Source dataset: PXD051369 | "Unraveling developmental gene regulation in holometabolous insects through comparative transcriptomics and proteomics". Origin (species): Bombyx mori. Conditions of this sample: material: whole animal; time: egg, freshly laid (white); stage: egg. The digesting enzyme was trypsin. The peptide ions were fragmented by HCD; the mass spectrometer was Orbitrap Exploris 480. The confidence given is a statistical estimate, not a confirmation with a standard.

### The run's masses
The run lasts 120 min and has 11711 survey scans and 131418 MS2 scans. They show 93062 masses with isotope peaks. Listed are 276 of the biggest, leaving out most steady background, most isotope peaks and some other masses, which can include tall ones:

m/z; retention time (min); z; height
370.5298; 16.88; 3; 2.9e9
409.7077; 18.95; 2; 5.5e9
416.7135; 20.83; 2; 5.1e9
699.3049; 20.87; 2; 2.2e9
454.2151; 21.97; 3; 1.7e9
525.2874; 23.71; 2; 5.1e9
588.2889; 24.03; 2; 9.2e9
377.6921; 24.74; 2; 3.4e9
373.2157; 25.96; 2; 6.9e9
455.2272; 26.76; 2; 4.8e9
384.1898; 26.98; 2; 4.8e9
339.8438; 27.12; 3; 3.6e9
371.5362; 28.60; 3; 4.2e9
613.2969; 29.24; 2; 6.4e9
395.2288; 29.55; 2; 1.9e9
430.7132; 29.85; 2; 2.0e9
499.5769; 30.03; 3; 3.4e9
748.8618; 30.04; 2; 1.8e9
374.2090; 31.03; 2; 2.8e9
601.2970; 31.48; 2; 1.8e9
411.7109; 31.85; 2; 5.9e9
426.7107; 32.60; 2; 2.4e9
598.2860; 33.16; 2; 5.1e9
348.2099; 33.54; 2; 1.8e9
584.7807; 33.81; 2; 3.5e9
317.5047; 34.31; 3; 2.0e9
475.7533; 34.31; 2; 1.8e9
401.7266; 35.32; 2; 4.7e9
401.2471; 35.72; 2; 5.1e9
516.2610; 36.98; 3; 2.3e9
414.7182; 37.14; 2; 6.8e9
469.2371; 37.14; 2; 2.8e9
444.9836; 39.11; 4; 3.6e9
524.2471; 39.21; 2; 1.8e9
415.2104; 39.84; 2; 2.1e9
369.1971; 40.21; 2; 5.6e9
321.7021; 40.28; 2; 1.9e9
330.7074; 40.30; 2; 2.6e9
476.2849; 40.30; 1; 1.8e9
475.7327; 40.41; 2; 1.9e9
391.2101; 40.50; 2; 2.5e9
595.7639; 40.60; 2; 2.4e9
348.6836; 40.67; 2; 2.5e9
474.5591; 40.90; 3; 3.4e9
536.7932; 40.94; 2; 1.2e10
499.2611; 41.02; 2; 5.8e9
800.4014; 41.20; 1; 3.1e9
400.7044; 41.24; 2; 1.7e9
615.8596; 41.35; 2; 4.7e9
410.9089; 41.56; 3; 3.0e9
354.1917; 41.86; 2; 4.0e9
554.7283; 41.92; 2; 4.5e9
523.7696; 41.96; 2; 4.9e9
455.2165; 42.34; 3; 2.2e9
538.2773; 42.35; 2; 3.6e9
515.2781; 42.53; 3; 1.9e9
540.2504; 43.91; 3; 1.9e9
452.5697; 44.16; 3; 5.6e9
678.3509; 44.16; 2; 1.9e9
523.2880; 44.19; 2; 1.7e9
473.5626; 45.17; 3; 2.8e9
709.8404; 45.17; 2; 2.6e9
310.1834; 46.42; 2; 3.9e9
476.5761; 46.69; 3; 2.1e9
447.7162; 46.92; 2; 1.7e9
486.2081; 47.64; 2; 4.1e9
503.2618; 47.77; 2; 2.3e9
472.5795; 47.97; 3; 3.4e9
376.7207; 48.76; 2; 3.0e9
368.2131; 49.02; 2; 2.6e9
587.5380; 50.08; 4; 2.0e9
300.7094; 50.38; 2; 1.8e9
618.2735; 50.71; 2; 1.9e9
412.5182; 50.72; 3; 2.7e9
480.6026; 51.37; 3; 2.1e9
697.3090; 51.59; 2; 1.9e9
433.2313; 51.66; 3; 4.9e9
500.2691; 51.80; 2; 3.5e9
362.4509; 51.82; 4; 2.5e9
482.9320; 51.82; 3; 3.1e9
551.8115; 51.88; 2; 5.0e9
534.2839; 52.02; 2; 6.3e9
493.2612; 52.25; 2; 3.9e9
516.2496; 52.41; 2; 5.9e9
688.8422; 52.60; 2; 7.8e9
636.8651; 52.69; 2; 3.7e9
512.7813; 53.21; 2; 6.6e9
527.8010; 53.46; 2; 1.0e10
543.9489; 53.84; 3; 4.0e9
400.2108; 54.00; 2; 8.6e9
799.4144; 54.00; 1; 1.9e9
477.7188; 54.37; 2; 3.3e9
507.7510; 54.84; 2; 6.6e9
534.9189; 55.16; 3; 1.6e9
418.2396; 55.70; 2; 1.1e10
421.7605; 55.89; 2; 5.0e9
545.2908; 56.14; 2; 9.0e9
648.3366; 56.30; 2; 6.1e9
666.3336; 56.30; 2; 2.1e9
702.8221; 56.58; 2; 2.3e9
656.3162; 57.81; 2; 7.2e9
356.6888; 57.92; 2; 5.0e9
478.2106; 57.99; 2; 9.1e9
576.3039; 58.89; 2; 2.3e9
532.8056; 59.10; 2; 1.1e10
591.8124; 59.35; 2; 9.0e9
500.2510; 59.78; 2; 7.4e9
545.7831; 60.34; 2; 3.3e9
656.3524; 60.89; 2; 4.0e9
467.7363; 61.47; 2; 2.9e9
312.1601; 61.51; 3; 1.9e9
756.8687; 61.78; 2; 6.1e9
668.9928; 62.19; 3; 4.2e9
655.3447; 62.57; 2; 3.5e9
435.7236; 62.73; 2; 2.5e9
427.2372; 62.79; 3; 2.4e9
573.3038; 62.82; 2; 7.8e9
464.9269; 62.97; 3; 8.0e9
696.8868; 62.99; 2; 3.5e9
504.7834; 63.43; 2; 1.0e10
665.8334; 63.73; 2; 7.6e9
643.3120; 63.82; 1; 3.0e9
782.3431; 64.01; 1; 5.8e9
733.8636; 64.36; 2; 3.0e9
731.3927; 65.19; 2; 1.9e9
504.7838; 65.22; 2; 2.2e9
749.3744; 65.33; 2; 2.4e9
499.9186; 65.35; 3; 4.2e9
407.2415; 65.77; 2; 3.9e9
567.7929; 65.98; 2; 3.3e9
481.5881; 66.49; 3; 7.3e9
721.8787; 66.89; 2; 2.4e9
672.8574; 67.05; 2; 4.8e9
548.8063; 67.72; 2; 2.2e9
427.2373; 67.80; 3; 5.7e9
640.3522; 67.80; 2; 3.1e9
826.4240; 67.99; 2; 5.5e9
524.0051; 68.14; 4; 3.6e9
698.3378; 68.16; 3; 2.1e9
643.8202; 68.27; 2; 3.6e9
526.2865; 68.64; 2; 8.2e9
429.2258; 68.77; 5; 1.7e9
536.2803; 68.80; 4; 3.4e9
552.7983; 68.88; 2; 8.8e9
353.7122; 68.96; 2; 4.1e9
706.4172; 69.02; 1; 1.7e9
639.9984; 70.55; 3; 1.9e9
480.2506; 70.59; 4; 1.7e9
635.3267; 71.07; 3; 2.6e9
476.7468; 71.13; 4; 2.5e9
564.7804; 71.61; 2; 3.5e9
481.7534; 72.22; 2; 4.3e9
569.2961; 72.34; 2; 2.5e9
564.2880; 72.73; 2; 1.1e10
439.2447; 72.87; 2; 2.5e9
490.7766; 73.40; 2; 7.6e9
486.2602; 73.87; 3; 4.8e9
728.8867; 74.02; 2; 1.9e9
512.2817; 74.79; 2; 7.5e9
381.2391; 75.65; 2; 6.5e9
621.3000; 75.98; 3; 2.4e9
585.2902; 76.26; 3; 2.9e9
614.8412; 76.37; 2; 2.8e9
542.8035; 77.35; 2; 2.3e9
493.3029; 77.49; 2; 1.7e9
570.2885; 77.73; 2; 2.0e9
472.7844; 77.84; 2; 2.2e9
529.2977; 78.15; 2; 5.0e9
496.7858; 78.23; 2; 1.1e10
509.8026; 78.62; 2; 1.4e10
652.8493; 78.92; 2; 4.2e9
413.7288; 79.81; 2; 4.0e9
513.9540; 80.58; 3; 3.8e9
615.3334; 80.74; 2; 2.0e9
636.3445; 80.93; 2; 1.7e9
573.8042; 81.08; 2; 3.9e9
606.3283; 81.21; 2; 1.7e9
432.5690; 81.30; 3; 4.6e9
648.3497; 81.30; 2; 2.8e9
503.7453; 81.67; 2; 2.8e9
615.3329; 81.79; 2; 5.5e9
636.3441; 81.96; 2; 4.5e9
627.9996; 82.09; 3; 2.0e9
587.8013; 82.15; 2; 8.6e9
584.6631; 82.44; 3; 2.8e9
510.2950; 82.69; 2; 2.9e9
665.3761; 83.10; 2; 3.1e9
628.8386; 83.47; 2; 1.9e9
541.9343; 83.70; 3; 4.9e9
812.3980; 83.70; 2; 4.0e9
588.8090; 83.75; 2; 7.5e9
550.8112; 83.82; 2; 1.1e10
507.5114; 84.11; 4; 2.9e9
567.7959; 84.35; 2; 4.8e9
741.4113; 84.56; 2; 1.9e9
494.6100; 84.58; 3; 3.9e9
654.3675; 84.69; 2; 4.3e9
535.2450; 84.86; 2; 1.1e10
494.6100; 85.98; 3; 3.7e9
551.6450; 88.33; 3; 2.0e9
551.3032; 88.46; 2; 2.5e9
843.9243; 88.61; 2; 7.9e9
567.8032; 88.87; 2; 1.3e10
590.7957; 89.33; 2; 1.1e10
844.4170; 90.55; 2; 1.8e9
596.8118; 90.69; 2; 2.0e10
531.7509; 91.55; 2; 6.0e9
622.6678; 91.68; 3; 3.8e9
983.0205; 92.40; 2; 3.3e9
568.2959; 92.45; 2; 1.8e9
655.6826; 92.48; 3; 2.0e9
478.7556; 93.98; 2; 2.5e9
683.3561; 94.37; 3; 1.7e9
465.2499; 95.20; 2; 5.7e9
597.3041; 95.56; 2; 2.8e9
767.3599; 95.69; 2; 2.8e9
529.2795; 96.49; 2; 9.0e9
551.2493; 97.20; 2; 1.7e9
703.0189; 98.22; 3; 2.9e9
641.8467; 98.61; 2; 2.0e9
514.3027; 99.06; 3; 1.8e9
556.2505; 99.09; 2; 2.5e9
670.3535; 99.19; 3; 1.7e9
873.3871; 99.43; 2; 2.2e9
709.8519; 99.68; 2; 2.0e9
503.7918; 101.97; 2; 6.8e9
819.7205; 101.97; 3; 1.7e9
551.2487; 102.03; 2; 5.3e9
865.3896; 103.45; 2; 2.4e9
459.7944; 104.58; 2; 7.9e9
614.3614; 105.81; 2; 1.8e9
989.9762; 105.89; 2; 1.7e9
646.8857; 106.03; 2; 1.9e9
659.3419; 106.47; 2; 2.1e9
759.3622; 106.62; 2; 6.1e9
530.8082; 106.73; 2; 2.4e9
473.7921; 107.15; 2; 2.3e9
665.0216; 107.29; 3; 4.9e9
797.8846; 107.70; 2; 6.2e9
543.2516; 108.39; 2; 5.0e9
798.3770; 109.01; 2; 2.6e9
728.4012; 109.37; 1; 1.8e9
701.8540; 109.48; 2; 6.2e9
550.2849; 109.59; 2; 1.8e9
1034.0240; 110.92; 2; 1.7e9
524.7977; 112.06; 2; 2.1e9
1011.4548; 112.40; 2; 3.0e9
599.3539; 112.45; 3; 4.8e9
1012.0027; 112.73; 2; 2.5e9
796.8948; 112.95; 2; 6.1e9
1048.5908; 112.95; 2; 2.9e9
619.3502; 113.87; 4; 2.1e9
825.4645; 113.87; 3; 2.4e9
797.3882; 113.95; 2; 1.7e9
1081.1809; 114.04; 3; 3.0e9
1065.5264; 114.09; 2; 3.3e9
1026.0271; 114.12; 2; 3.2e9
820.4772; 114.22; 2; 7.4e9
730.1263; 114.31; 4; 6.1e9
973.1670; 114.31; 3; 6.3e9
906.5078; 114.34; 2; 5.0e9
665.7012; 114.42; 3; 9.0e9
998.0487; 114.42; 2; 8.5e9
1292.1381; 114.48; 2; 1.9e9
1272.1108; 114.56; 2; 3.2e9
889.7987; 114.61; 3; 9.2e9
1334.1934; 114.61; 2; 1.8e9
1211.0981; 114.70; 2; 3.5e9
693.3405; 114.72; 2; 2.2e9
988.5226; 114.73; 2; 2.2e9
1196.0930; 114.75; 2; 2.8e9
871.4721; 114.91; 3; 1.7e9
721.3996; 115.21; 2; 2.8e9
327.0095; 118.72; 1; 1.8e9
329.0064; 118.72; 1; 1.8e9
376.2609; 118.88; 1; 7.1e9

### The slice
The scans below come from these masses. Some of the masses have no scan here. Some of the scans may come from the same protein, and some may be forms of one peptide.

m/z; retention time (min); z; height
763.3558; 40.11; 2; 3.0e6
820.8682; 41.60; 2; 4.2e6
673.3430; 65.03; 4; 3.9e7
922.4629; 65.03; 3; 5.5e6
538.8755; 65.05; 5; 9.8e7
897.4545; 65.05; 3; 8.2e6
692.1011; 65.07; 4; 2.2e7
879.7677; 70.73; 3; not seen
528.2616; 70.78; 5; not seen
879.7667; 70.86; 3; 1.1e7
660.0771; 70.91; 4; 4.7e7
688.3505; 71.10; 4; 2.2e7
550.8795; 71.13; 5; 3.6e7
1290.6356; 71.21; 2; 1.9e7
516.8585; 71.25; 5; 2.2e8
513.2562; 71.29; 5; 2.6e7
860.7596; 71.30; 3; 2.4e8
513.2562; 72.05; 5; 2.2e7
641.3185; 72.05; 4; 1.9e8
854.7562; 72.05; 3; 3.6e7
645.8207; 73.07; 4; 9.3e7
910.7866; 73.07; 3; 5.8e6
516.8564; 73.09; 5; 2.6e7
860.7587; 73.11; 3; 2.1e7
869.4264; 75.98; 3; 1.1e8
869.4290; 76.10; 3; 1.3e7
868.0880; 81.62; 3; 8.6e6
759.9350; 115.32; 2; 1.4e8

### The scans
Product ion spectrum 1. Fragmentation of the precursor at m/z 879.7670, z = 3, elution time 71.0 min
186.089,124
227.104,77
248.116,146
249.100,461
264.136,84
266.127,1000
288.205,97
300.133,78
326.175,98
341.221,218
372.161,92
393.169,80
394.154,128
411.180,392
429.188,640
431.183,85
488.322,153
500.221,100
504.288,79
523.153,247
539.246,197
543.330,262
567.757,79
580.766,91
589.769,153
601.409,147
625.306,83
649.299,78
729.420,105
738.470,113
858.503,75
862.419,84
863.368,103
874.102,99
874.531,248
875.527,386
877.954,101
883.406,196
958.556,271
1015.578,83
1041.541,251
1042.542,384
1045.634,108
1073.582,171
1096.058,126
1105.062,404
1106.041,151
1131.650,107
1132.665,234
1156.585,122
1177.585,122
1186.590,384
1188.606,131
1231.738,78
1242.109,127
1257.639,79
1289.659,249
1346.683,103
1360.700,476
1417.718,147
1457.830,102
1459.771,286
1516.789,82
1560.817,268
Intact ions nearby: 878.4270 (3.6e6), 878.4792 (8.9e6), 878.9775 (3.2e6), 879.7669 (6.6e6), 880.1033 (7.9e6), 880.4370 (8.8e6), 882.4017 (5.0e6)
Peptide call: HQYPVEEH(cam)TVATDDGYHLTVLR (90%)
What each peak is: 248.116 -> b2-H2O; 249.100 -> b2-NH3; 266.127 -> b2; 288.205 -> y2; 326.175 -> internal PVE; 411.180 -> b3-H2O; 429.188 -> b3; 488.322 -> y4; 539.246 -> b8 2+; 580.766 -> b9-H2O 2+; 589.769 -> b9 2+; 601.409 -> y5; 625.306 -> b5; 649.299 -> internal PVEEH(cam); 738.470 -> y6; 874.102 -> precursor-NH3 3+; 877.954 -> y15 2+; 883.406 -> b7; 958.556 -> y8; 1073.582 -> y9; 1096.058 -> y19-H2O 2+; 1105.062 -> y19 2+; 1177.585 -> y20-H2O 2+; 1186.590 -> y20 2+; 1188.606 -> y10; 1242.109 -> y21-NH3 2+; 1289.659 -> y11; 1360.700 -> y12; 1459.771 -> y13; 1560.817 -> y14

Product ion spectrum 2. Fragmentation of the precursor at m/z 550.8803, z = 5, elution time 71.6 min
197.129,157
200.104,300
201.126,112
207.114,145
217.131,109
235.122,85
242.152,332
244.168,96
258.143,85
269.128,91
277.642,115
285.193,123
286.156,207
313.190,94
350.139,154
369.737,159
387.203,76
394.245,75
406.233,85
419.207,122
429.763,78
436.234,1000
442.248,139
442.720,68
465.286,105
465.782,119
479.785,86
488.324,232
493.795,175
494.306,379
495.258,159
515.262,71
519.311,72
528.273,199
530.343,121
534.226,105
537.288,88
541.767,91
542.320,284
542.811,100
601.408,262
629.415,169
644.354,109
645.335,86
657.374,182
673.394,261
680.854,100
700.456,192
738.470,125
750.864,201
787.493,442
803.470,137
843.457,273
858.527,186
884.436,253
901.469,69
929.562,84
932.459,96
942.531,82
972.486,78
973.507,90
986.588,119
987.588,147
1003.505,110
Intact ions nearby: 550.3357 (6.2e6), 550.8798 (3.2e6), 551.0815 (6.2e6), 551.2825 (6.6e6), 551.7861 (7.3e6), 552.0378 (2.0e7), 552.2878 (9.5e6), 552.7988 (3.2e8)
Peptide call: (ac)-KHQYPVEEHTVATDDGYHLTVLR (25%)
What each peak is: 369.737 -> y6 2+; 419.207 -> b3-NH3; 436.234 -> b3; 479.785 -> y8 2+; 488.324 -> y4; 537.288 -> y9 2+; 601.408 -> y5; 645.335 -> y11 2+; 680.854 -> y12 2+; 738.470 -> y6

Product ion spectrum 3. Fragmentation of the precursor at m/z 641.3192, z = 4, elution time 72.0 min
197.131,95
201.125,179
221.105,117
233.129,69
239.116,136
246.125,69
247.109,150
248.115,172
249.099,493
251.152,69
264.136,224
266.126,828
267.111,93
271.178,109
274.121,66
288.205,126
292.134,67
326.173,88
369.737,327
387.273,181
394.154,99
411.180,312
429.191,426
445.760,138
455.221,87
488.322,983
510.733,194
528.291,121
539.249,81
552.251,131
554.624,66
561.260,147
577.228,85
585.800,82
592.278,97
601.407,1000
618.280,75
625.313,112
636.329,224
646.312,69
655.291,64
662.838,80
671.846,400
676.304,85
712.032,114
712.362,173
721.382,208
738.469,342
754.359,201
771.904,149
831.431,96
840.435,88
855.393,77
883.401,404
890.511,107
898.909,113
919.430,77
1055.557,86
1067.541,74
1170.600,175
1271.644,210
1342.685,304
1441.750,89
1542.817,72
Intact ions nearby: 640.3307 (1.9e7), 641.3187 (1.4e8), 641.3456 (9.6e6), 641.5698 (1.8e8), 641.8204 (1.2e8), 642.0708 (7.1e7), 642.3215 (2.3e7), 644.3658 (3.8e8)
Compared with scan 1, the neutral mass is about 75.03 Da lighter. Recurring here: that scan's b2, b3, b5, b7, y2, y4, y5 and y6. Shifted by that mass, divided by the ion's charge: that scan's y15 2+ to 840.435, y19 2+ to 1067.541.
Peptide call: HQYPVEEHTVATDD(-h2o)GYHLTVLR (85%)
What each peak is: 197.131 -> internal PV; 201.125 -> internal TV; 221.105 -> internal HT-H2O; 239.116 -> internal HT; 248.115 -> b2-H2O; 249.099 -> b2-NH3; 251.152 -> internal HL; 264.136 -> internal QY-CO; 266.126 -> b2; 267.111 -> internal EH; 271.178 -> y2-NH3; 288.205 -> y2; 292.134 -> internal QY; 326.173 -> internal PVE; 369.737 -> y6 2+; 387.273 -> y3; 411.180 -> b3-H2O; 429.191 -> b3; 488.322 -> y4; 510.733 -> b8 2+; 528.291 -> y9 2+; 552.251 -> b9-H2O 2+; 561.260 -> b9 2+; 585.800 -> y10 2+; 592.278 -> internal PVEEH; 601.407 -> y5; 625.313 -> b5; 636.329 -> y11 2+; 646.312 -> b11 2+; 662.838 -> y12-H2O 2+; 671.846 -> y12 2+; 712.032 -> y19 3+; 712.362 -> y19 3+ 13C; 721.382 -> y13 2+; 738.469 -> y6; 754.359 -> b6; 771.904 -> y14 2+; 831.431 -> y15-H2O 2+; 840.435 -> y15 2+; 883.401 -> b7; 1067.541 -> y19 2+; 1170.600 -> y10; 1271.644 -> y11; 1342.685 -> y12; 1441.750 -> y13

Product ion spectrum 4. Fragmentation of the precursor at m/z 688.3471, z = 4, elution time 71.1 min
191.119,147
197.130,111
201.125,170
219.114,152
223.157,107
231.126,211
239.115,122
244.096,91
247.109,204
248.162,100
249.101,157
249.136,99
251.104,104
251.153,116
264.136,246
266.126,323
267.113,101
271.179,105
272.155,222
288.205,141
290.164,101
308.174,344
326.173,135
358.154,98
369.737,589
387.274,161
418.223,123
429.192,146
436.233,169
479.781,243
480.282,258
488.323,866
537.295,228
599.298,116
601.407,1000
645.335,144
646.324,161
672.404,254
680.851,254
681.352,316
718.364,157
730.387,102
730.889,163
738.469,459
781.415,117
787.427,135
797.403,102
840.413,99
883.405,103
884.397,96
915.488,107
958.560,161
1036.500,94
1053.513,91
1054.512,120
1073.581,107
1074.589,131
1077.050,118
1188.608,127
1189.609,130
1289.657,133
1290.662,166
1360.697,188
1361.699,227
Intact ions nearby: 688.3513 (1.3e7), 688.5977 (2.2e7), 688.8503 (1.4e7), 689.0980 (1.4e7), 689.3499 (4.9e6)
Compared with scan 1, the neutral mass is about 113.08 Da heavier. Recurring here: scan 1's y4, y5, y6, y8, y9, y10, y11 and y12.
Peptide call: (ac)-KHQYPVEEHTVATDDGYHLTVLR (85%)
What each peak is: 197.130 -> internal PV; 201.125 -> internal TV; 223.157 -> internal HL-CO; 239.115 -> internal HT; 249.101 -> internal EH-H2O; 251.153 -> internal HL; 266.126 -> internal HQ; 267.113 -> internal EH; 271.179 -> y2-NH3; 288.205 -> y2; 290.164 -> b2-H2O; 308.174 -> b2; 326.173 -> internal PVE; 358.154 -> internal GYH; 369.737 -> y6 2+; 387.274 -> y3; 418.223 -> b3-H2O; 429.192 -> internal HQY; 436.233 -> b3; 479.781 -> y8 2+; 480.282 -> y8 2+ 13C; 488.323 -> y4; 537.295 -> y9 2+; 599.298 -> b4; 601.407 -> y5; 645.335 -> y11 2+; 680.851 -> y12 2+; 681.352 -> y12 2+ 13C; 730.387 -> y13 2+; 730.889 -> y13 2+ 13C; 738.469 -> y6; 958.560 -> y8; 1053.513 -> b8; 1054.512 -> b8 13C; 1073.581 -> y9; 1074.589 -> y9 13C; 1188.608 -> y10; 1189.609 -> y10 13C; 1289.657 -> y11; 1290.662 -> y11 13C; 1360.697 -> y12; 1361.699 -> y12 13C

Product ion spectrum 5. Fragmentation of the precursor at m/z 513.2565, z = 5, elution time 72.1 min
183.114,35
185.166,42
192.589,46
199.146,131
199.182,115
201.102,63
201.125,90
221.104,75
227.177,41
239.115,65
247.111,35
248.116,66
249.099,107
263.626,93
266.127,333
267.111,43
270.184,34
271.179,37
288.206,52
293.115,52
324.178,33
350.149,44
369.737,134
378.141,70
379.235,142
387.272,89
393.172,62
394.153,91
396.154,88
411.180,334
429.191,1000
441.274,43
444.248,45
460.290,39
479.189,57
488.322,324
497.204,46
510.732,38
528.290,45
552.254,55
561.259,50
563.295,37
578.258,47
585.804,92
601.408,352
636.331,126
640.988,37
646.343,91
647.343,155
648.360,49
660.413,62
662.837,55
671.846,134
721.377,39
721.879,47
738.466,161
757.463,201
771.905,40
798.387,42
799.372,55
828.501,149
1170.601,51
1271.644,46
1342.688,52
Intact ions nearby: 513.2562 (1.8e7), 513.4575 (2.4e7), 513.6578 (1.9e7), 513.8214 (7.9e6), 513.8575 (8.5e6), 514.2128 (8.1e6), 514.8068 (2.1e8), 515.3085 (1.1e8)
Same neutral mass as scan 3, in a different charge state and at about the same time. Shared peaks include scan 3's y10, y10 2+, y11, y11 2+, y12, y12 2+, y13 2+ and y14 2+.
Peptide call: HQYPVEEHTVATDD(-h2o)GYHLTVLR (80%) or HQYPVEEHTVATD(-h2o)DGYHLTVLR (5%)
Too few site-determining ions to place the modification firmly.
What each peak is, assuming the first: 183.114 -> internal TV-H2O; 201.125 -> internal TV; 221.104 -> internal HT-H2O; 239.115 -> internal HT; 248.116 -> b2-H2O; 249.099 -> b2-NH3; 263.626 -> b4 2+; 266.127 -> b2; 267.111 -> internal EH; 271.179 -> y2-NH3; 288.206 -> y2; 369.737 -> y6 2+; 378.141 -> internal EEH-H2O; 387.272 -> y3; 396.154 -> internal EEH; 411.180 -> b3-H2O; 429.191 -> b3; 488.322 -> y4; 497.204 -> internal EEHT; 510.732 -> b8 2+; 528.290 -> y9 2+; 552.254 -> b9-H2O 2+; 561.259 -> b9 2+; 585.804 -> y10 2+; 601.408 -> y5; 636.331 -> y11 2+; 662.837 -> y12-H2O 2+; 671.846 -> y12 2+; 721.377 -> y13 2+; 721.879 -> y13 2+ 13C; 738.466 -> y6; 771.905 -> y14 2+; 1170.601 -> y10; 1271.644 -> y11; 1342.688 -> y12

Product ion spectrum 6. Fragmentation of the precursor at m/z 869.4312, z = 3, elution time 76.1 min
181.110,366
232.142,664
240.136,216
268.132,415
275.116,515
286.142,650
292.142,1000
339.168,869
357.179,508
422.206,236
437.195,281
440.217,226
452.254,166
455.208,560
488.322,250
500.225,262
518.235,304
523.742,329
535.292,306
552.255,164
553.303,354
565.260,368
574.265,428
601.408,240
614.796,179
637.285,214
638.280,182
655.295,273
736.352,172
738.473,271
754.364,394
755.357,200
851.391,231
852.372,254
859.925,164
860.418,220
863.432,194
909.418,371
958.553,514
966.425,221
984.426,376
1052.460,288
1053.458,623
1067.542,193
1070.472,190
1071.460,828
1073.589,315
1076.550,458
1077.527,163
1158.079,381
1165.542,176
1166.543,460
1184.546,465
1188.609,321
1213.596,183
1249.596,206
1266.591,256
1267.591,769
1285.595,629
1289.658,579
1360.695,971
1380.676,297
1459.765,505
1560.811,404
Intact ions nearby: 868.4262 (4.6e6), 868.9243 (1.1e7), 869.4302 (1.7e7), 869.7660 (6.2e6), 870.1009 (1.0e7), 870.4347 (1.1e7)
Compared with scan 1, the neutral mass is about 31.01 Da lighter. The peaks in common include scan 1's y6, y8, y9, y10, y11, y12, y13 and y14. Shifted by that mass, divided by the ion's charge: scan 1's b8 2+ to 523.742, b9 2+ to 574.265.
Peptide call: (+26)-HQYPVEEHTVATDDGYHLTVLR (65%)
What each peak is: 275.116 -> b2-NH3; 292.142 -> b2; 437.195 -> b3-H2O; 455.208 -> b3; 488.322 -> y4; 523.742 -> b8 2+; 552.255 -> b4; 565.260 -> b9-H2O 2+; 574.265 -> b9 2+; 601.408 -> y5; 614.796 -> b10-H2O 2+; 738.473 -> y6; 863.432 -> precursor-H2O 3+; 909.418 -> b7; 958.553 -> y8; 1067.542 -> y19-H2O 2+; 1073.589 -> y9; 1076.550 -> y19 2+; 1158.079 -> y20 2+; 1188.609 -> y10; 1213.596 -> y21-NH3 2+; 1289.658 -> y11; 1360.695 -> y12; 1459.765 -> y13; 1560.811 -> y14

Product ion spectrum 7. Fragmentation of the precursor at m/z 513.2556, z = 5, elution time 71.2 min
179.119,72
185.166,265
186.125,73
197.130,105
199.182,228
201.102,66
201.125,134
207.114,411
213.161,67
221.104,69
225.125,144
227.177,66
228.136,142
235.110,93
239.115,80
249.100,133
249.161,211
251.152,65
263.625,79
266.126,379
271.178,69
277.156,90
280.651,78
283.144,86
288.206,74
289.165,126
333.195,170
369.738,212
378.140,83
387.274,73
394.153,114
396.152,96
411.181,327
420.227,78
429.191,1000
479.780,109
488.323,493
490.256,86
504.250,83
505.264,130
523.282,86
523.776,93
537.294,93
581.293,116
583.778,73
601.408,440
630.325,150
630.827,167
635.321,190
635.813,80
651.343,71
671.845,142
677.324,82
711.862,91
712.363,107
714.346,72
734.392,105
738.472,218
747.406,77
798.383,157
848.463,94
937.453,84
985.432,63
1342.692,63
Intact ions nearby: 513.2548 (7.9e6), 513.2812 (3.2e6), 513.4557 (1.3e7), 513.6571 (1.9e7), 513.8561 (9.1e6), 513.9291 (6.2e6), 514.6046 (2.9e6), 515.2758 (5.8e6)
Peptide call: HQYPVEEHTVATD(-h2o)DGYHLTVLR (50%) or HQYPVEEHTVAT(-h2o)DDGYHLTVLR (35%)
Too few site-determining ions to place the modification firmly.
What each peak is, assuming the first: 185.166 -> internal VL-CO; 197.130 -> internal PV; 201.125 -> internal TV; 213.161 -> internal VL; 221.104 -> internal HT-H2O; 239.115 -> internal HT; 249.100 -> b2-NH3; 251.152 -> internal HL; 263.625 -> b4 2+; 266.126 -> b2; 271.178 -> y2-NH3; 288.206 -> y2; 369.738 -> y6 2+; 387.274 -> y3; 396.152 -> internal EEH; 411.181 -> b3-H2O; 429.191 -> b3; 479.780 -> y8 2+; 488.323 -> y4; 537.294 -> y9 2+; 601.408 -> y5; 671.845 -> y12 2+; 738.472 -> y6; 1342.692 -> y12

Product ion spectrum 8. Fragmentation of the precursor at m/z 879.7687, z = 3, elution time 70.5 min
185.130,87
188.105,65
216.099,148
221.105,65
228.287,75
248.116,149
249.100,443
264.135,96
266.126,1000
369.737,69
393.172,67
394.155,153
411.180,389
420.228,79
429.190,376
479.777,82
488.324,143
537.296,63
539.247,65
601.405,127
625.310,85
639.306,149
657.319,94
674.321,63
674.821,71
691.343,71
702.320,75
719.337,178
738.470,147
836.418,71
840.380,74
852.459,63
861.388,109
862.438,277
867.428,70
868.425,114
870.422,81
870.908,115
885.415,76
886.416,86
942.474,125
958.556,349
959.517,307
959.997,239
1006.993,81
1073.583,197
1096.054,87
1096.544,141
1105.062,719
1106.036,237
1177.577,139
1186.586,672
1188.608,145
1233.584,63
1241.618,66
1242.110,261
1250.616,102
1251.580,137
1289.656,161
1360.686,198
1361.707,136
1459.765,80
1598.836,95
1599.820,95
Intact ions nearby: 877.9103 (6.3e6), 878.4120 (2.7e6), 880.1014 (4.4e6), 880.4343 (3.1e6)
The same precursor as scan 1. The peaks in common include that scan's y8, y9, y10, y11, y12, y13, y19 2+ and y20 2+.
Peptide call: HQYPVEEH(cam)TVATDDGYHLTVLR (65%) or HQYPVEE(cam)HTVATDDGYHLTVLR (5%)
Too few site-determining ions to place the modification firmly.
What each peak is, assuming the first: 248.116 -> b2-H2O; 249.100 -> b2-NH3; 266.126 -> b2; 369.737 -> y6 2+; 411.180 -> b3-H2O; 429.190 -> b3; 479.777 -> y8 2+; 488.324 -> y4; 537.296 -> y9 2+; 539.247 -> b8 2+; 601.405 -> y5; 625.310 -> b5; 639.306 -> b10 2+; 674.821 -> b11 2+; 738.470 -> y6; 840.380 -> b14 2+; 942.474 -> y16 2+; 958.556 -> y8; 1006.993 -> y17 2+; 1073.583 -> y9; 1096.054 -> y19-H2O 2+; 1096.544 -> y19-NH3 2+; 1105.062 -> y19 2+; 1177.577 -> y20-H2O 2+; 1186.586 -> y20 2+; 1188.608 -> y10; 1241.618 -> y21-H2O 2+; 1242.110 -> y21-NH3 2+; 1250.616 -> y21 2+; 1289.656 -> y11; 1360.686 -> y12; 1459.765 -> y13

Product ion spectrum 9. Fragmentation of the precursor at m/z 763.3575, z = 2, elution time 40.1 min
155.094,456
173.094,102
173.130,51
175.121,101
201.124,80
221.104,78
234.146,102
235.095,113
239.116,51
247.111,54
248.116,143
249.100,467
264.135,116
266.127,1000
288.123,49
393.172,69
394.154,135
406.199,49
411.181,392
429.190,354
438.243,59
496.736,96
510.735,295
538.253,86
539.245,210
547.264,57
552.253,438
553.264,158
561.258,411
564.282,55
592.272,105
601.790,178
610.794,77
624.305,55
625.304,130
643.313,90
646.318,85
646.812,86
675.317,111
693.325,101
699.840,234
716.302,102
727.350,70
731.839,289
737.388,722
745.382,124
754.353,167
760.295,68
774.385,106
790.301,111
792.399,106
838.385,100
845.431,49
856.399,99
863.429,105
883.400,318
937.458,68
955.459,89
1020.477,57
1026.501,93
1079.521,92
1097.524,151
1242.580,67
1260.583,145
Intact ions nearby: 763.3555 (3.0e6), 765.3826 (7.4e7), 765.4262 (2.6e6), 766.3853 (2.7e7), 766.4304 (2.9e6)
Against scan 1, this peptide measures about 1111.58 Da lighter. The peaks in common include scan 1's b2, b3, b5 and b7.
Peptide call: HQYPVEEHTVATD (99%)
What each peak is: 173.094 -> internal AT; 173.130 -> internal TV-CO; 201.124 -> internal TV; 221.104 -> internal HT-H2O; 235.095 -> y2; 239.116 -> internal HT; 248.116 -> b2-H2O; 249.100 -> b2-NH3; 266.127 -> b2; 288.123 -> y3-H2O; 411.181 -> b3-H2O; 429.190 -> b3; 510.735 -> b8 2+; 552.253 -> b9-H2O 2+; 561.258 -> b9 2+; 601.790 -> b10-H2O 2+; 610.794 -> b10 2+; 625.304 -> b5; 643.313 -> y6; 646.318 -> b11 2+; 693.325 -> internal PVEEHT; 754.353 -> b6; 883.400 -> b7; 1020.477 -> b8; 1079.521 -> y10-H2O; 1097.524 -> y10; 1242.580 -> y11-H2O; 1260.583 -> y11

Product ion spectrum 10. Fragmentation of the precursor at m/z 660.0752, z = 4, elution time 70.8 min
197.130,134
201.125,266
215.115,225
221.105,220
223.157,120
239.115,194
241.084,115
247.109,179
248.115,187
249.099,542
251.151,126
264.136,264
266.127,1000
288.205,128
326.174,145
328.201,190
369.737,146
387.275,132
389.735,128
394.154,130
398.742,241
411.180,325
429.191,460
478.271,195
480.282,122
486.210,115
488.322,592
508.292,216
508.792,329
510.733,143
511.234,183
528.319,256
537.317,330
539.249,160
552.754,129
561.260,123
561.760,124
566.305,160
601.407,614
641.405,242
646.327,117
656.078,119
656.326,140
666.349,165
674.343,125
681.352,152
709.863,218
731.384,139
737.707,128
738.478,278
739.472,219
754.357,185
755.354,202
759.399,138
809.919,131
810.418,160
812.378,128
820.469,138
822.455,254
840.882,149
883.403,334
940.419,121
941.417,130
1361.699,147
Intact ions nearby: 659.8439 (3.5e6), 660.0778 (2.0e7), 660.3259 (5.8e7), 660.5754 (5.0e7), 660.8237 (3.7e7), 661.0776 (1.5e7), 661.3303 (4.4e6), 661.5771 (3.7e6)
Peptide call: no peptide assigned

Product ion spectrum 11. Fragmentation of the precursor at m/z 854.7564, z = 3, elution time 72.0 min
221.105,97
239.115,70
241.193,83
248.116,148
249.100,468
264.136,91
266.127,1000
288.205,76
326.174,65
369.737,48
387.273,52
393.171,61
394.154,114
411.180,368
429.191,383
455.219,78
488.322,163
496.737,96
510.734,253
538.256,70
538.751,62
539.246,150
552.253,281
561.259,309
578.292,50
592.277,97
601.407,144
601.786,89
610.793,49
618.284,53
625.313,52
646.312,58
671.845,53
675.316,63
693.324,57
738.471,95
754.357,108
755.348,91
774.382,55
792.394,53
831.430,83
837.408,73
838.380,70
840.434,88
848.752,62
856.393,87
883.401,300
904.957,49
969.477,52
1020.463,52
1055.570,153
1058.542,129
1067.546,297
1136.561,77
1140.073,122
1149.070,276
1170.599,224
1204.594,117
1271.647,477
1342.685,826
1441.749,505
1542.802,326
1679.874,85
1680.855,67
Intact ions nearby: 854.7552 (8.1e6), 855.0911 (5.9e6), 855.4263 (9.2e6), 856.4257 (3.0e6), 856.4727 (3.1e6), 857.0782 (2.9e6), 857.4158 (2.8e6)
The same neutral mass as scan 3, in a different charge state and at about the same time. Shared peaks include scan 3's y6 2+, y10, y11, y12, y12 2+, y13, y15 2+ and y19 2+.
Peptide call: HQYPVEEHTVATDD(-h2o)GYHLTVLR (85%)
What each peak is: 221.105 -> internal HT-H2O; 239.115 -> internal HT; 248.116 -> b2-H2O; 249.100 -> b2-NH3; 266.127 -> b2; 288.205 -> y2; 326.174 -> internal PVE; 369.737 -> y6 2+; 387.273 -> y3; 411.180 -> b3-H2O; 429.191 -> b3; 455.219 -> internal PVEE; 488.322 -> y4; 510.734 -> b8 2+; 552.253 -> b9-H2O 2+; 561.259 -> b9 2+; 592.277 -> internal PVEEH; 601.407 -> y5; 601.786 -> b10-H2O 2+; 610.793 -> b10 2+; 625.313 -> b5; 646.312 -> b11 2+; 671.845 -> y12 2+; 693.324 -> internal PVEEHT; 738.471 -> y6; 754.357 -> b6; 831.430 -> y15-H2O 2+; 840.434 -> y15 2+; 848.752 -> precursor-H2O 3+; 883.401 -> b7; 904.957 -> y16 2+; 969.477 -> y17 2+; 1020.463 -> b8; 1055.570 -> y9; 1058.542 -> y19-H2O 2+; 1067.546 -> y19 2+; 1140.073 -> y20-H2O 2+; 1149.070 -> y20 2+; 1170.599 -> y10; 1204.594 -> y21-NH3 2+; 1271.647 -> y11; 1342.685 -> y12; 1441.749 -> y13; 1542.802 -> y14; 1679.874 -> y15

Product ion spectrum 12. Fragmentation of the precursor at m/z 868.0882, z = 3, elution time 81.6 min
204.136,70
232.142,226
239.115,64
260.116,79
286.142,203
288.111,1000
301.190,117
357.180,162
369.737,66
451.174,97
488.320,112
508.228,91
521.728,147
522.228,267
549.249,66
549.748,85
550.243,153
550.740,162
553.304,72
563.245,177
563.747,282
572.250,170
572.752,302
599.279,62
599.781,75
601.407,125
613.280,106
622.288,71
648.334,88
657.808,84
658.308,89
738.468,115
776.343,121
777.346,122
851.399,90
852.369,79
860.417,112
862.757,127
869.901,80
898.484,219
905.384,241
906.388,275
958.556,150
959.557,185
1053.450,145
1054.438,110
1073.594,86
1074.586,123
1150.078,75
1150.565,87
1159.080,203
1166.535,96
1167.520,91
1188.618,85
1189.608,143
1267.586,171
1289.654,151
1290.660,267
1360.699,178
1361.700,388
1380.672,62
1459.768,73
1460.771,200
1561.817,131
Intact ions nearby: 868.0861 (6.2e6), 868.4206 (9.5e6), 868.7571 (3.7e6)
Peptide call: no confident match

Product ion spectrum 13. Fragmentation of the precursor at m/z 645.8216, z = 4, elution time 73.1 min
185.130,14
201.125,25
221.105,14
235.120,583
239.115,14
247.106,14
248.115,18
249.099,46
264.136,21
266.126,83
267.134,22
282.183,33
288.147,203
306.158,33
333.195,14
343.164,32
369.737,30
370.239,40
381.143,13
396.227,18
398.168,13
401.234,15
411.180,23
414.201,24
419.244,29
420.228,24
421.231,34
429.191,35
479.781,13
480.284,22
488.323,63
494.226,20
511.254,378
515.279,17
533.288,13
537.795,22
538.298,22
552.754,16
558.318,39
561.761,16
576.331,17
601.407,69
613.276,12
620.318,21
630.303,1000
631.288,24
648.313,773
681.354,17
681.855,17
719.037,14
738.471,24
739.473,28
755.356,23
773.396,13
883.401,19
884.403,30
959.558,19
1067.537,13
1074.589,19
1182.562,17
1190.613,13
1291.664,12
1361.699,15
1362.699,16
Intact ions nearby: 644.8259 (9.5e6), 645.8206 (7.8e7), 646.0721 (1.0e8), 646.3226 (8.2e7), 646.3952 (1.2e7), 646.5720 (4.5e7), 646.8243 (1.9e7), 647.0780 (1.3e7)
Against scan 1, the neutral mass is about 57.02 Da lighter. Recurring here: that scan's b2, b3, b7, y4, y5 and y6.
Peptide call: HQYPVEEHTVATDDGYHLTVLR (90%)
What each peak is: 248.115 -> b2-H2O; 249.099 -> b2-NH3; 266.126 -> b2; 369.737 -> y6 2+; 411.180 -> b3-H2O; 429.191 -> b3; 479.781 -> y8 2+; 488.323 -> y4; 601.407 -> y5; 738.471 -> y6; 883.401 -> b7; 1067.537 -> y19-H2O 2+

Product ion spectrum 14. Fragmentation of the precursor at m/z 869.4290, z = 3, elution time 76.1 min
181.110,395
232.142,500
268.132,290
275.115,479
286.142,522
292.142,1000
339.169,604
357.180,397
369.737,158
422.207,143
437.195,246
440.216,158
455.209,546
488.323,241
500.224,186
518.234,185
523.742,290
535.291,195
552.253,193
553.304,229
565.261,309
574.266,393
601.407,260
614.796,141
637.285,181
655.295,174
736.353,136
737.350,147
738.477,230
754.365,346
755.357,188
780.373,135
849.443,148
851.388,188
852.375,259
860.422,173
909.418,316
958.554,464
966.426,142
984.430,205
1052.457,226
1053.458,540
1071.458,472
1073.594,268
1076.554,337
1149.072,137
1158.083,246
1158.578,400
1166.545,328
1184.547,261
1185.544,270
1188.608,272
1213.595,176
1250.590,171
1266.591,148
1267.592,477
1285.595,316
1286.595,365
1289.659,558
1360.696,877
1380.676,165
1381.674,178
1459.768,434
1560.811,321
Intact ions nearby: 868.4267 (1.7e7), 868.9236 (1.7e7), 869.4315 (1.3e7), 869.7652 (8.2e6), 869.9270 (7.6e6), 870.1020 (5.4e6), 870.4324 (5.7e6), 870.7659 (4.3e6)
Compared with scan 13, the neutral mass is about 26.01 Da heavier. Shared peaks include that scan's y4, y5 and y6 2+. Shifted by that mass: that scan's b2 to 292.142, b3 to 455.209, b7 to 909.418.
Peptide call: (+26)-HQYPVEEHTVATDDGYHLTVLR (70%)
What each peak is: 275.115 -> b2-NH3; 292.142 -> b2; 369.737 -> y6 2+; 437.195 -> b3-H2O; 455.209 -> b3; 488.323 -> y4; 523.742 -> b8 2+; 565.261 -> b9-H2O 2+; 574.266 -> b9 2+; 601.407 -> y5; 614.796 -> b10-H2O 2+; 780.373 -> b6; 849.443 -> y15 2+; 909.418 -> b7; 958.554 -> y8; 1076.554 -> y19 2+; 1149.072 -> y20-H2O 2+; 1158.083 -> y20 2+; 1158.578 -> y20 2+ 13C; 1188.608 -> y10; 1213.595 -> y21-NH3 2+; 1289.659 -> y11; 1360.696 -> y12; 1459.768 -> y13; 1560.811 -> y14

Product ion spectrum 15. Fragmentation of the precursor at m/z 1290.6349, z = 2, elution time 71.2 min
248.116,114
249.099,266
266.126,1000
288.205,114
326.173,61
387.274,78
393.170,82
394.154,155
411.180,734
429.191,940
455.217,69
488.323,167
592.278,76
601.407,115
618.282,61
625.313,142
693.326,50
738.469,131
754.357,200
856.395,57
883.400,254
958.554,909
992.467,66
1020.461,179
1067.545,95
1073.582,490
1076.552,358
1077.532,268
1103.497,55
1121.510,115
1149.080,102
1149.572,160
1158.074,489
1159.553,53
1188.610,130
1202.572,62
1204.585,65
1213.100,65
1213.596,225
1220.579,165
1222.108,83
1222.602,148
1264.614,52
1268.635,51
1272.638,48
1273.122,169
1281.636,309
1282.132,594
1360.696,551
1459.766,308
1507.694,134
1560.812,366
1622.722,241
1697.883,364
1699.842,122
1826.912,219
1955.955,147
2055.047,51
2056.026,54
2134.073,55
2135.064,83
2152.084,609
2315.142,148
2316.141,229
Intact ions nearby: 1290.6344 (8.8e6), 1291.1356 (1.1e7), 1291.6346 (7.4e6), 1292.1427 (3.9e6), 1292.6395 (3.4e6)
Same neutral mass as scan 13, at another charge, but 2 min earlier. Shared peaks include that scan's b2, b3, b7, y4, y5 and y6.
Peptide call: HQYPVEEHTVATDDGYHLTVLR (99%)
What each peak is: 248.116 -> b2-H2O; 249.099 -> b2-NH3; 266.126 -> b2; 288.205 -> y2; 326.173 -> internal PVE; 387.274 -> y3; 411.180 -> b3-H2O; 429.191 -> b3; 455.217 -> internal PVEE; 488.323 -> y4; 592.278 -> internal PVEEH; 601.407 -> y5; 625.313 -> b5; 693.326 -> internal PVEEHT; 738.469 -> y6; 754.357 -> b6; 883.400 -> b7; 958.554 -> y8; 992.467 -> a8; 1020.461 -> b8; 1067.545 -> y19-H2O 2+; 1073.582 -> y9; 1076.552 -> y19 2+; 1103.497 -> b9-H2O; 1121.510 -> b9; 1149.080 -> y20-H2O 2+; 1149.572 -> y20-NH3 2+; 1158.074 -> y20 2+; 1188.610 -> y10; 1202.572 -> b10-H2O; 1213.100 -> y21-H2O 2+; 1213.596 -> y21-NH3 2+; 1220.579 -> b10; 1222.108 -> y21 2+; 1222.602 -> y21 2+ 13C; 1272.638 -> y11-NH3; 1281.636 -> precursor-H2O 2+; 1282.132 -> precursor-NH3 2+; 1360.696 -> y12; 1459.766 -> y13; 1507.694 -> b13; 1560.812 -> y14; 1622.722 -> b14; 1697.883 -> y15; 1826.912 -> y16; 1955.955 -> y17; 2055.047 -> y18; 2134.073 -> y19-H2O; 2135.064 -> y19-NH3; 2152.084 -> y19; 2315.142 -> y20; 2316.141 -> y20 13C

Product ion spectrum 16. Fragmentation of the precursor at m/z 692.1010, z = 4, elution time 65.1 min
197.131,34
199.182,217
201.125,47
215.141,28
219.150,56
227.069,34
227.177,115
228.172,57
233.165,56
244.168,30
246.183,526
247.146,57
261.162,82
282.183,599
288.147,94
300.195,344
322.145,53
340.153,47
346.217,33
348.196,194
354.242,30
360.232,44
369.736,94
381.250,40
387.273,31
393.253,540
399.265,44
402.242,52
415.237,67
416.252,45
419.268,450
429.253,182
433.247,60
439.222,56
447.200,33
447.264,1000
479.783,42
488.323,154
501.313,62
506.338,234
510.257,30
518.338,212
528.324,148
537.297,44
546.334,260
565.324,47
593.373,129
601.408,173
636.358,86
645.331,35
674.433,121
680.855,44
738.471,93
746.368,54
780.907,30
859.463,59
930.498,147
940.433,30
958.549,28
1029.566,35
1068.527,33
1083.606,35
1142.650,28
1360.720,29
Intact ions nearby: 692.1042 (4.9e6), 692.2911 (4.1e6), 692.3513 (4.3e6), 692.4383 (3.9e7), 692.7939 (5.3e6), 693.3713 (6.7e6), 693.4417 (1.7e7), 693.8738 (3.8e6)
Peptide call: K(cam)HQYPVEEHTVATDDGYHLTVLR (20%) or KH(cam)QYPVEEHTVATDDGYHLTVLR (15%)
Too few site-determining ions to place the modification firmly.
What each peak is, assuming the first: 369.736 -> y6 2+; 387.273 -> y3; 479.783 -> y8 2+; 488.323 -> y4; 537.297 -> y9 2+; 601.408 -> y5; 645.331 -> y11 2+; 680.855 -> y12 2+; 738.471 -> y6; 780.907 -> y14 2+; 958.549 -> y8; 1068.527 -> b8; 1360.720 -> y12

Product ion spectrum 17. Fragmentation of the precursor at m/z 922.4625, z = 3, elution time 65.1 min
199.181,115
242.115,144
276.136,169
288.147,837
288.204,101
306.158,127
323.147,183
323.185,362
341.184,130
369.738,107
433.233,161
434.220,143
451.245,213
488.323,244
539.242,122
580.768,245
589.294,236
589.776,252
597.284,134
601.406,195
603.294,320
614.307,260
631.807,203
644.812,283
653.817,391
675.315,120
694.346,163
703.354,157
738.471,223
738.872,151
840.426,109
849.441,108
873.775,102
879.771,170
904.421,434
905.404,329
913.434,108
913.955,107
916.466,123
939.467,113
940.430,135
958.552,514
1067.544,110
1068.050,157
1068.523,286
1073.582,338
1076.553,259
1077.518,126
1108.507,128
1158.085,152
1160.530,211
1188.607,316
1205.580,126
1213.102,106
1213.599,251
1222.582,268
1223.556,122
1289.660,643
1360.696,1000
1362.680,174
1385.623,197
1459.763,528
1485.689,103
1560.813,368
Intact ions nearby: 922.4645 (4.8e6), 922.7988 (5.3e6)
Peptide call: (cam)-KHQYPVEEHTVATDDGYHLTVLR (40%) or K(cam)HQYPVEEHTVATDDGYHLTVLR (20%) or KH(cam)QYPVEEHTVATDDGYHLTVLR (10%)
Too few site-determining ions to place the modification firmly.
What each peak is, assuming the first: 288.204 -> y2; 306.158 -> b2-NH3; 323.185 -> b2; 369.738 -> y6 2+; 433.233 -> b3-H2O; 434.220 -> b3-NH3; 451.245 -> b3; 488.323 -> y4; 597.284 -> b4-NH3; 601.406 -> y5; 603.294 -> b9 2+; 614.307 -> b4; 644.812 -> b10-H2O 2+; 653.817 -> b10 2+; 694.346 -> b11-H2O 2+; 703.354 -> b11 2+; 738.471 -> y6; 738.872 -> b12 2+; 840.426 -> y15-H2O 2+; 849.441 -> y15 2+; 904.421 -> b15 2+; 913.955 -> y16 2+; 916.466 -> precursor-H2O 3+; 939.467 -> b7; 958.552 -> y8; 1067.544 -> y19-H2O 2+; 1068.050 -> y19-H2O 2+ 13C; 1068.523 -> b8; 1073.582 -> y9; 1076.553 -> y19 2+; 1158.085 -> y20 2+; 1188.607 -> y10; 1205.580 -> b9; 1213.102 -> y21-H2O 2+; 1213.599 -> y21-NH3 2+; 1289.660 -> y11; 1360.696 -> y12; 1459.763 -> y13; 1560.813 -> y14

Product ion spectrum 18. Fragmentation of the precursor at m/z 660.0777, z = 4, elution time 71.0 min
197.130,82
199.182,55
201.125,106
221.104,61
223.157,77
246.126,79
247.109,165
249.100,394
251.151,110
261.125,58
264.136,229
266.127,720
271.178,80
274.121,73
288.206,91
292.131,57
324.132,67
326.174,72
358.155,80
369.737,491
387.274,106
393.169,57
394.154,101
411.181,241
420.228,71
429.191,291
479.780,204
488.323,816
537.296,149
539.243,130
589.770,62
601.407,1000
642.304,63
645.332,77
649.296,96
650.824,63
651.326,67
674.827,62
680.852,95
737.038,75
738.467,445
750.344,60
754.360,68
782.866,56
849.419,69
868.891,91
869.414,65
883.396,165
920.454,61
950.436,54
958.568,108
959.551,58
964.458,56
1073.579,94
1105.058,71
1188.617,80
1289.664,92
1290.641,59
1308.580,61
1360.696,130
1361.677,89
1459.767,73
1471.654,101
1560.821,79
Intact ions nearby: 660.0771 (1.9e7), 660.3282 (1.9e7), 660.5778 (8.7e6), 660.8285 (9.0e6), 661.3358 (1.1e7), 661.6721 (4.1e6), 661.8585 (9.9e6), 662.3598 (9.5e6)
Same neutral mass as scan 1, in a different charge state and at about the same time. The peaks in common include that scan's y6, y9, y10, y11, y12, y13, y14 and y19 2+.
Peptide call: HQYPVEEH(cam)TVATDDGYHLTVLR (75%)
What each peak is: 197.130 -> internal PV; 201.125 -> internal TV; 223.157 -> internal HL-CO; 249.100 -> b2-NH3; 251.151 -> internal HL; 261.125 -> internal YP; 264.136 -> internal QY-CO; 266.127 -> b2; 271.178 -> y2-NH3; 288.206 -> y2; 292.131 -> internal QY; 324.132 -> internal EH(cam); 326.174 -> internal PVE; 358.155 -> internal GYH; 369.737 -> y6 2+; 387.274 -> y3; 411.181 -> b3-H2O; 429.191 -> b3; 479.780 -> y8 2+; 488.323 -> y4; 537.296 -> y9 2+; 539.243 -> b8 2+; 589.770 -> b9 2+; 601.407 -> y5; 645.332 -> y11 2+; 649.296 -> internal PVEEH(cam); 674.827 -> b11 2+; 680.852 -> y12 2+; 737.038 -> y19 3+; 738.467 -> y6; 750.344 -> internal PVEEH(cam)T; 754.360 -> b6; 782.866 -> b13 2+; 868.891 -> b15 2+; 883.396 -> b7; 1073.579 -> y9; 1105.058 -> y19 2+; 1188.617 -> y10; 1289.664 -> y11; 1360.696 -> y12; 1459.767 -> y13; 1560.821 -> y14

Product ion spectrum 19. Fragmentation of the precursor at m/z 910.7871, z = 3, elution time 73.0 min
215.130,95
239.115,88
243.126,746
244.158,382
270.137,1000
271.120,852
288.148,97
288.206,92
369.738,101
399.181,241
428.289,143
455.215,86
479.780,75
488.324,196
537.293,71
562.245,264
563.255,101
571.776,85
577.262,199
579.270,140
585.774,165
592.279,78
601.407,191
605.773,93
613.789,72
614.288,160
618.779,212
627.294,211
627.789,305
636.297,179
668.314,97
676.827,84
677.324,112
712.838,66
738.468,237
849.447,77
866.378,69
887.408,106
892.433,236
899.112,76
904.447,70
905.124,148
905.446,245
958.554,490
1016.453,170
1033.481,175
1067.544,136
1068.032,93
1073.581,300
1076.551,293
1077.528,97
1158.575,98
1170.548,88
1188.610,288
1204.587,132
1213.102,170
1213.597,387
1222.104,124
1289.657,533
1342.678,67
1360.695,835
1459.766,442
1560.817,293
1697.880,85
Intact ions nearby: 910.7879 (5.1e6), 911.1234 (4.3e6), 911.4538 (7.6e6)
Peptide call: no confident match

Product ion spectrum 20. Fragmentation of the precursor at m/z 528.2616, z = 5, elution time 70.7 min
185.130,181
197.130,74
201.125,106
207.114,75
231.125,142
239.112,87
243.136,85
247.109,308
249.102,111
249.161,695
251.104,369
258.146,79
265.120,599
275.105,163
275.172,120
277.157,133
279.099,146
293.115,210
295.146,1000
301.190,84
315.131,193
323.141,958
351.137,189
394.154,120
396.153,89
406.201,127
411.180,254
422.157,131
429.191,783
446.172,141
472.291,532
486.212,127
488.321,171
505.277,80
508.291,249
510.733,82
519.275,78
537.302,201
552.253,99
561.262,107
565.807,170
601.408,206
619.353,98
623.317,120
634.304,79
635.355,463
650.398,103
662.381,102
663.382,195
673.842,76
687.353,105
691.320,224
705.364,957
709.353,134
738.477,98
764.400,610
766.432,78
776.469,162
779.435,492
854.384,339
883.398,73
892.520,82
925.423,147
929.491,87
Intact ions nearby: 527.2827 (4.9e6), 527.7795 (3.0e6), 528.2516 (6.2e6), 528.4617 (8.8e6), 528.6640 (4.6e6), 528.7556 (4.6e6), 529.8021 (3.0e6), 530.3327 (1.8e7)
The same neutral mass as scan 1, in a different charge state and at about the same time. A modification may sit on another residue here, which would move the fragments between the two sites. Recurring here: that scan's b3, b7, y4 and y5.
Peptide call: HQYPVEEHTVATDDGYH(cam)LTVLR (65%)
What each peak is: 249.102 -> b2-NH3; 411.180 -> b3-H2O; 429.191 -> b3; 488.321 -> y4; 508.291 -> y8 2+; 510.733 -> b8 2+; 552.253 -> b9-H2O 2+; 561.262 -> b9 2+; 565.807 -> y9 2+; 601.408 -> y5; 623.317 -> y10 2+; 673.842 -> y11 2+; 883.398 -> b7

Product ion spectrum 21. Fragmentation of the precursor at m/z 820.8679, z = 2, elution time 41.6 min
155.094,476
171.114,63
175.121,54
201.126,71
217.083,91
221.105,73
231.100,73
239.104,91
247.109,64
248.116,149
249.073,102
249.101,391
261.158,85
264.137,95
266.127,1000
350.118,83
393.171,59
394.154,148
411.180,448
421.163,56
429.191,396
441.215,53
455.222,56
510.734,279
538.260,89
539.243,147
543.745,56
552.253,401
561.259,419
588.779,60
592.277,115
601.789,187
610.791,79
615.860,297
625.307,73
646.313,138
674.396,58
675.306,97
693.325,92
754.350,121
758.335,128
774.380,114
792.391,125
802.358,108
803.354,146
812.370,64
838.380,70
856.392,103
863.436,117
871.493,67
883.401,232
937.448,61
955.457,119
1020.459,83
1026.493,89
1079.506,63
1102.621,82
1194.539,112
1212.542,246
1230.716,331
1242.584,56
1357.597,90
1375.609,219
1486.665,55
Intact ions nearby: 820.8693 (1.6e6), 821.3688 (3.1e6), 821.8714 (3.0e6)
Compared with scan 9, the neutral mass is about 115.02 Da heavier. Recurring here: scan 9's b5, b6, b7, b8, b8 2+, b9 2+, b10 2+ and b11 2+. Shifted by that mass: scan 9's y2 to 350.118 (y3 here), y6 to 758.335 (y7 here), y10 to 1212.542 (y11 here), y11 to 1375.609 (y12 here).
Peptide call: HQYPVEEHTVATDD (99%)
What each peak is: 171.114 -> internal VA; 201.126 -> internal TV; 217.083 -> internal TD; 248.116 -> b2-H2O; 249.073 -> y2; 249.101 -> b2-NH3; 266.127 -> b2; 350.118 -> y3; 411.180 -> b3-H2O; 421.163 -> y4; 429.191 -> b3; 510.734 -> b8 2+; 552.253 -> b9-H2O 2+; 561.259 -> b9 2+; 592.277 -> internal PVEEH; 601.789 -> b10-H2O 2+; 610.791 -> b10 2+; 625.307 -> b5; 646.313 -> b11 2+; 693.325 -> internal PVEEHT; 754.350 -> b6; 758.335 -> y7; 883.401 -> b7; 1020.459 -> b8; 1194.539 -> y11-H2O; 1212.542 -> y11; 1357.597 -> y12-H2O; 1375.609 -> y12

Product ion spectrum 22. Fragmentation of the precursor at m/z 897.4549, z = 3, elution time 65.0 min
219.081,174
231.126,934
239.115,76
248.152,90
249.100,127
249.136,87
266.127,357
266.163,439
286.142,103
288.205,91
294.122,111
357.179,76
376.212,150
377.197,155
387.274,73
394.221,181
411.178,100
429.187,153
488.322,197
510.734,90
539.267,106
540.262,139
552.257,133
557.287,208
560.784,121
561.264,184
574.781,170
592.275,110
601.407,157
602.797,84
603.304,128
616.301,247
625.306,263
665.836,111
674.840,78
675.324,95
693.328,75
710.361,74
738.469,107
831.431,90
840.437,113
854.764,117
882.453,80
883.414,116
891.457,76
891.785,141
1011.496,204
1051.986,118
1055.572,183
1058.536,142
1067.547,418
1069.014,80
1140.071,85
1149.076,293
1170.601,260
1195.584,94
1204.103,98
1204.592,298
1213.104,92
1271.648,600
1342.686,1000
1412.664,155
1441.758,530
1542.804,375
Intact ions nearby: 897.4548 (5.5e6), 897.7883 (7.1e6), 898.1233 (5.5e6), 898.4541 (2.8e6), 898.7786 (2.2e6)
Compared with scan 3, this peptide measures about 128.10 Da heavier. The peaks in common include scan 3's y5, y6, y10, y11, y12, y13, y15 2+ and y19 2+. Shifted by that mass, divided by the ion's charge: that scan's b2 to 394.221 (b3 here), b3 to 557.287 (b4 here), b6 to 882.453 (b7 here), b7 to 1011.496 (b8 here), b8 2+ to 574.781 (b9 2+ here).
Peptide call: KHQYPVEEHTVATDD(-h2o)GYHLTVLR (85%)
What each peak is: 239.115 -> internal HT; 248.152 -> b2-H2O; 249.136 -> b2-NH3; 266.127 -> internal HQ; 266.163 -> b2; 288.205 -> y2; 376.212 -> b3-H2O; 377.197 -> b3-NH3; 387.274 -> y3; 394.221 -> b3; 488.322 -> y4; 540.262 -> b4-NH3; 557.287 -> b4; 574.781 -> b9 2+; 592.275 -> internal PVEEH; 601.407 -> y5; 616.301 -> b10-H2O 2+; 625.306 -> b10 2+; 665.836 -> b11-H2O 2+; 674.840 -> b11 2+; 693.328 -> internal PVEEHT; 710.361 -> b12 2+; 738.469 -> y6; 831.431 -> y15-H2O 2+; 840.437 -> y15 2+; 882.453 -> b7; 891.457 -> precursor-H2O 3+; 891.785 -> precursor-NH3 3+; 1011.496 -> b8; 1055.572 -> y9; 1058.536 -> y19-H2O 2+; 1067.547 -> y19 2+; 1140.071 -> y20-H2O 2+; 1149.076 -> y20 2+; 1170.601 -> y10; 1204.103 -> y21-H2O 2+; 1204.592 -> y21-NH3 2+; 1213.104 -> y21 2+; 1271.648 -> y11; 1342.686 -> y12; 1441.758 -> y13; 1542.804 -> y14

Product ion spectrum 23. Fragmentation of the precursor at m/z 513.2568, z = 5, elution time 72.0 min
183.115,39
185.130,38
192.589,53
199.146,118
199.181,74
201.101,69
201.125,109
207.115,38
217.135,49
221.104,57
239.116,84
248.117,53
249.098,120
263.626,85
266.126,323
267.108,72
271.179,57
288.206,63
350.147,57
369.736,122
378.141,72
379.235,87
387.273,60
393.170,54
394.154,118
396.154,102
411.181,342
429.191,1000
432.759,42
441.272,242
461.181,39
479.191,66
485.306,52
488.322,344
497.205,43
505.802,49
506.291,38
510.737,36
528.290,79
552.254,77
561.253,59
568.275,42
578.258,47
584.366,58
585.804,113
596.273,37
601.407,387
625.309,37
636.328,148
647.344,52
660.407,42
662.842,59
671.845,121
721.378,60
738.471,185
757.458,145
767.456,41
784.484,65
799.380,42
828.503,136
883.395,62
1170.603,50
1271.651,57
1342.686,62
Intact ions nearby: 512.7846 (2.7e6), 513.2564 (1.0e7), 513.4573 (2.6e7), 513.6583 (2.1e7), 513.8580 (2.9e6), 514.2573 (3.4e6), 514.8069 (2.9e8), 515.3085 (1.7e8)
Same neutral mass as scan 3, in a different charge state and at about the same time. Shared peaks include scan 3's y9 2+, y10, y10 2+, y11, y11 2+, y12, y12 2+ and y13 2+.
Peptide call: HQYPVEEHTVATDD(-h2o)GYHLTVLR (80%) or HQYPVEEHTVATD(-h2o)DGYHLTVLR (5%)
Too few site-determining ions to place the modification firmly.
What each peak is, assuming the first: 183.115 -> internal TV-H2O; 201.125 -> internal TV; 221.104 -> internal HT-H2O; 239.116 -> internal HT; 248.117 -> b2-H2O; 249.098 -> b2-NH3; 263.626 -> b4 2+; 266.126 -> b2; 271.179 -> y2-NH3; 288.206 -> y2; 369.736 -> y6 2+; 378.141 -> internal EEH-H2O; 387.273 -> y3; 396.154 -> internal EEH; 411.181 -> b3-H2O; 429.191 -> b3; 488.322 -> y4; 497.205 -> internal EEHT; 510.737 -> b8 2+; 528.290 -> y9 2+; 552.254 -> b9-H2O 2+; 561.253 -> b9 2+; 585.804 -> y10 2+; 601.407 -> y5; 625.309 -> b5; 636.328 -> y11 2+; 662.842 -> y12-H2O 2+; 671.845 -> y12 2+; 721.378 -> y13 2+; 738.471 -> y6; 883.395 -> b7; 1170.603 -> y10; 1271.651 -> y11; 1342.686 -> y12

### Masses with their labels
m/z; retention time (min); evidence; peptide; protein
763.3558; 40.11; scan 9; HQYPVEEHTVATD; Egg-specific protein (Q17219)
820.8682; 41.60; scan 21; HQYPVEEHTVATDD; Egg-specific protein (Q17219)
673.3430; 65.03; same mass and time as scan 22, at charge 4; KHQYPVEEHTVATDD(-h2o)GYHLTVLR; Egg-specific protein (Q17219)
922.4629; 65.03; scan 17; (cam)-KHQYPVEEHTVATDDGYHLTVLR (only a guess); Egg-specific protein (Q17219), if the peptide is right
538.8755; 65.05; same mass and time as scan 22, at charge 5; KHQYPVEEHTVATDD(-h2o)GYHLTVLR; Egg-specific protein (Q17219)
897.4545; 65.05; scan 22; KHQYPVEEHTVATDD(-h2o)GYHLTVLR; Egg-specific protein (Q17219)
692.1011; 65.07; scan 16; K(cam)HQYPVEEHTVATDDGYHLTVLR (only a guess); Egg-specific protein (Q17219), if the peptide is right
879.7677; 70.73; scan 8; HQYPVEEH(cam)TVATDDGYHLTVLR (uncertain); Egg-specific protein (Q17219), if the peptide is right
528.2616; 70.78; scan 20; HQYPVEEHTVATDDGYH(cam)LTVLR (uncertain); Egg-specific protein (Q17219), if the peptide is right
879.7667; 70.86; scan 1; HQYPVEEH(cam)TVATDDGYHLTVLR; Egg-specific protein (Q17219)
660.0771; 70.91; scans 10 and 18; HQYPVEEH(cam)TVATDDGYHLTVLR (uncertain); Egg-specific protein (Q17219), if the peptide is right
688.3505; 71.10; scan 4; (ac)-KHQYPVEEHTVATDDGYHLTVLR; Egg-specific protein (Q17219)
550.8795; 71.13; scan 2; (ac)-KHQYPVEEHTVATDDGYHLTVLR (only a guess); Egg-specific protein (Q17219), if the peptide is right
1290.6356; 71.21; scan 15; HQYPVEEHTVATDDGYHLTVLR; Egg-specific protein (Q17219)
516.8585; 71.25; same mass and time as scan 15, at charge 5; HQYPVEEHTVATDDGYHLTVLR; Egg-specific protein (Q17219)
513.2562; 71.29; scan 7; HQYPVEEHTVATD(-h2o)DGYHLTVLR (site uncertain); Egg-specific protein (Q17219)
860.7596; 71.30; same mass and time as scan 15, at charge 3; HQYPVEEHTVATDDGYHLTVLR; Egg-specific protein (Q17219)
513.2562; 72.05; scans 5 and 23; HQYPVEEHTVATDD(-h2o)GYHLTVLR (site uncertain); Egg-specific protein (Q17219)
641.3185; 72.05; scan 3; HQYPVEEHTVATDD(-h2o)GYHLTVLR; Egg-specific protein (Q17219)
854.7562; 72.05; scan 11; HQYPVEEHTVATDD(-h2o)GYHLTVLR; Egg-specific protein (Q17219)
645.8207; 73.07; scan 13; HQYPVEEHTVATDDGYHLTVLR; Egg-specific protein (Q17219)
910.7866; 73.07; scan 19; unlabelled; -
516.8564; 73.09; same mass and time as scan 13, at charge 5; HQYPVEEHTVATDDGYHLTVLR; Egg-specific protein (Q17219)
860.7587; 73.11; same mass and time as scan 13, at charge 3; HQYPVEEHTVATDDGYHLTVLR; Egg-specific protein (Q17219)
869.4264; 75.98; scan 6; (+26)-HQYPVEEHTVATDDGYHLTVLR (uncertain); Egg-specific protein (Q17219), if the peptide is right
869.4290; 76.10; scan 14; (+26)-HQYPVEEHTVATDDGYHLTVLR (uncertain); Egg-specific protein (Q17219), if the peptide is right
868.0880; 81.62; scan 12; unlabelled; -
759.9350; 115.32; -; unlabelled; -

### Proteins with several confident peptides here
- Scans 1, 3, 4, 5, 7, 9, 11, 13, 15, 21, 22 and 23: 4 peptides of Egg-specific protein (693022, Q17219). These scans cover residues 198-220 of its 559 residues. Scans 2, 6, 8, 14, 16, 17, 18 and 20 may belong here too.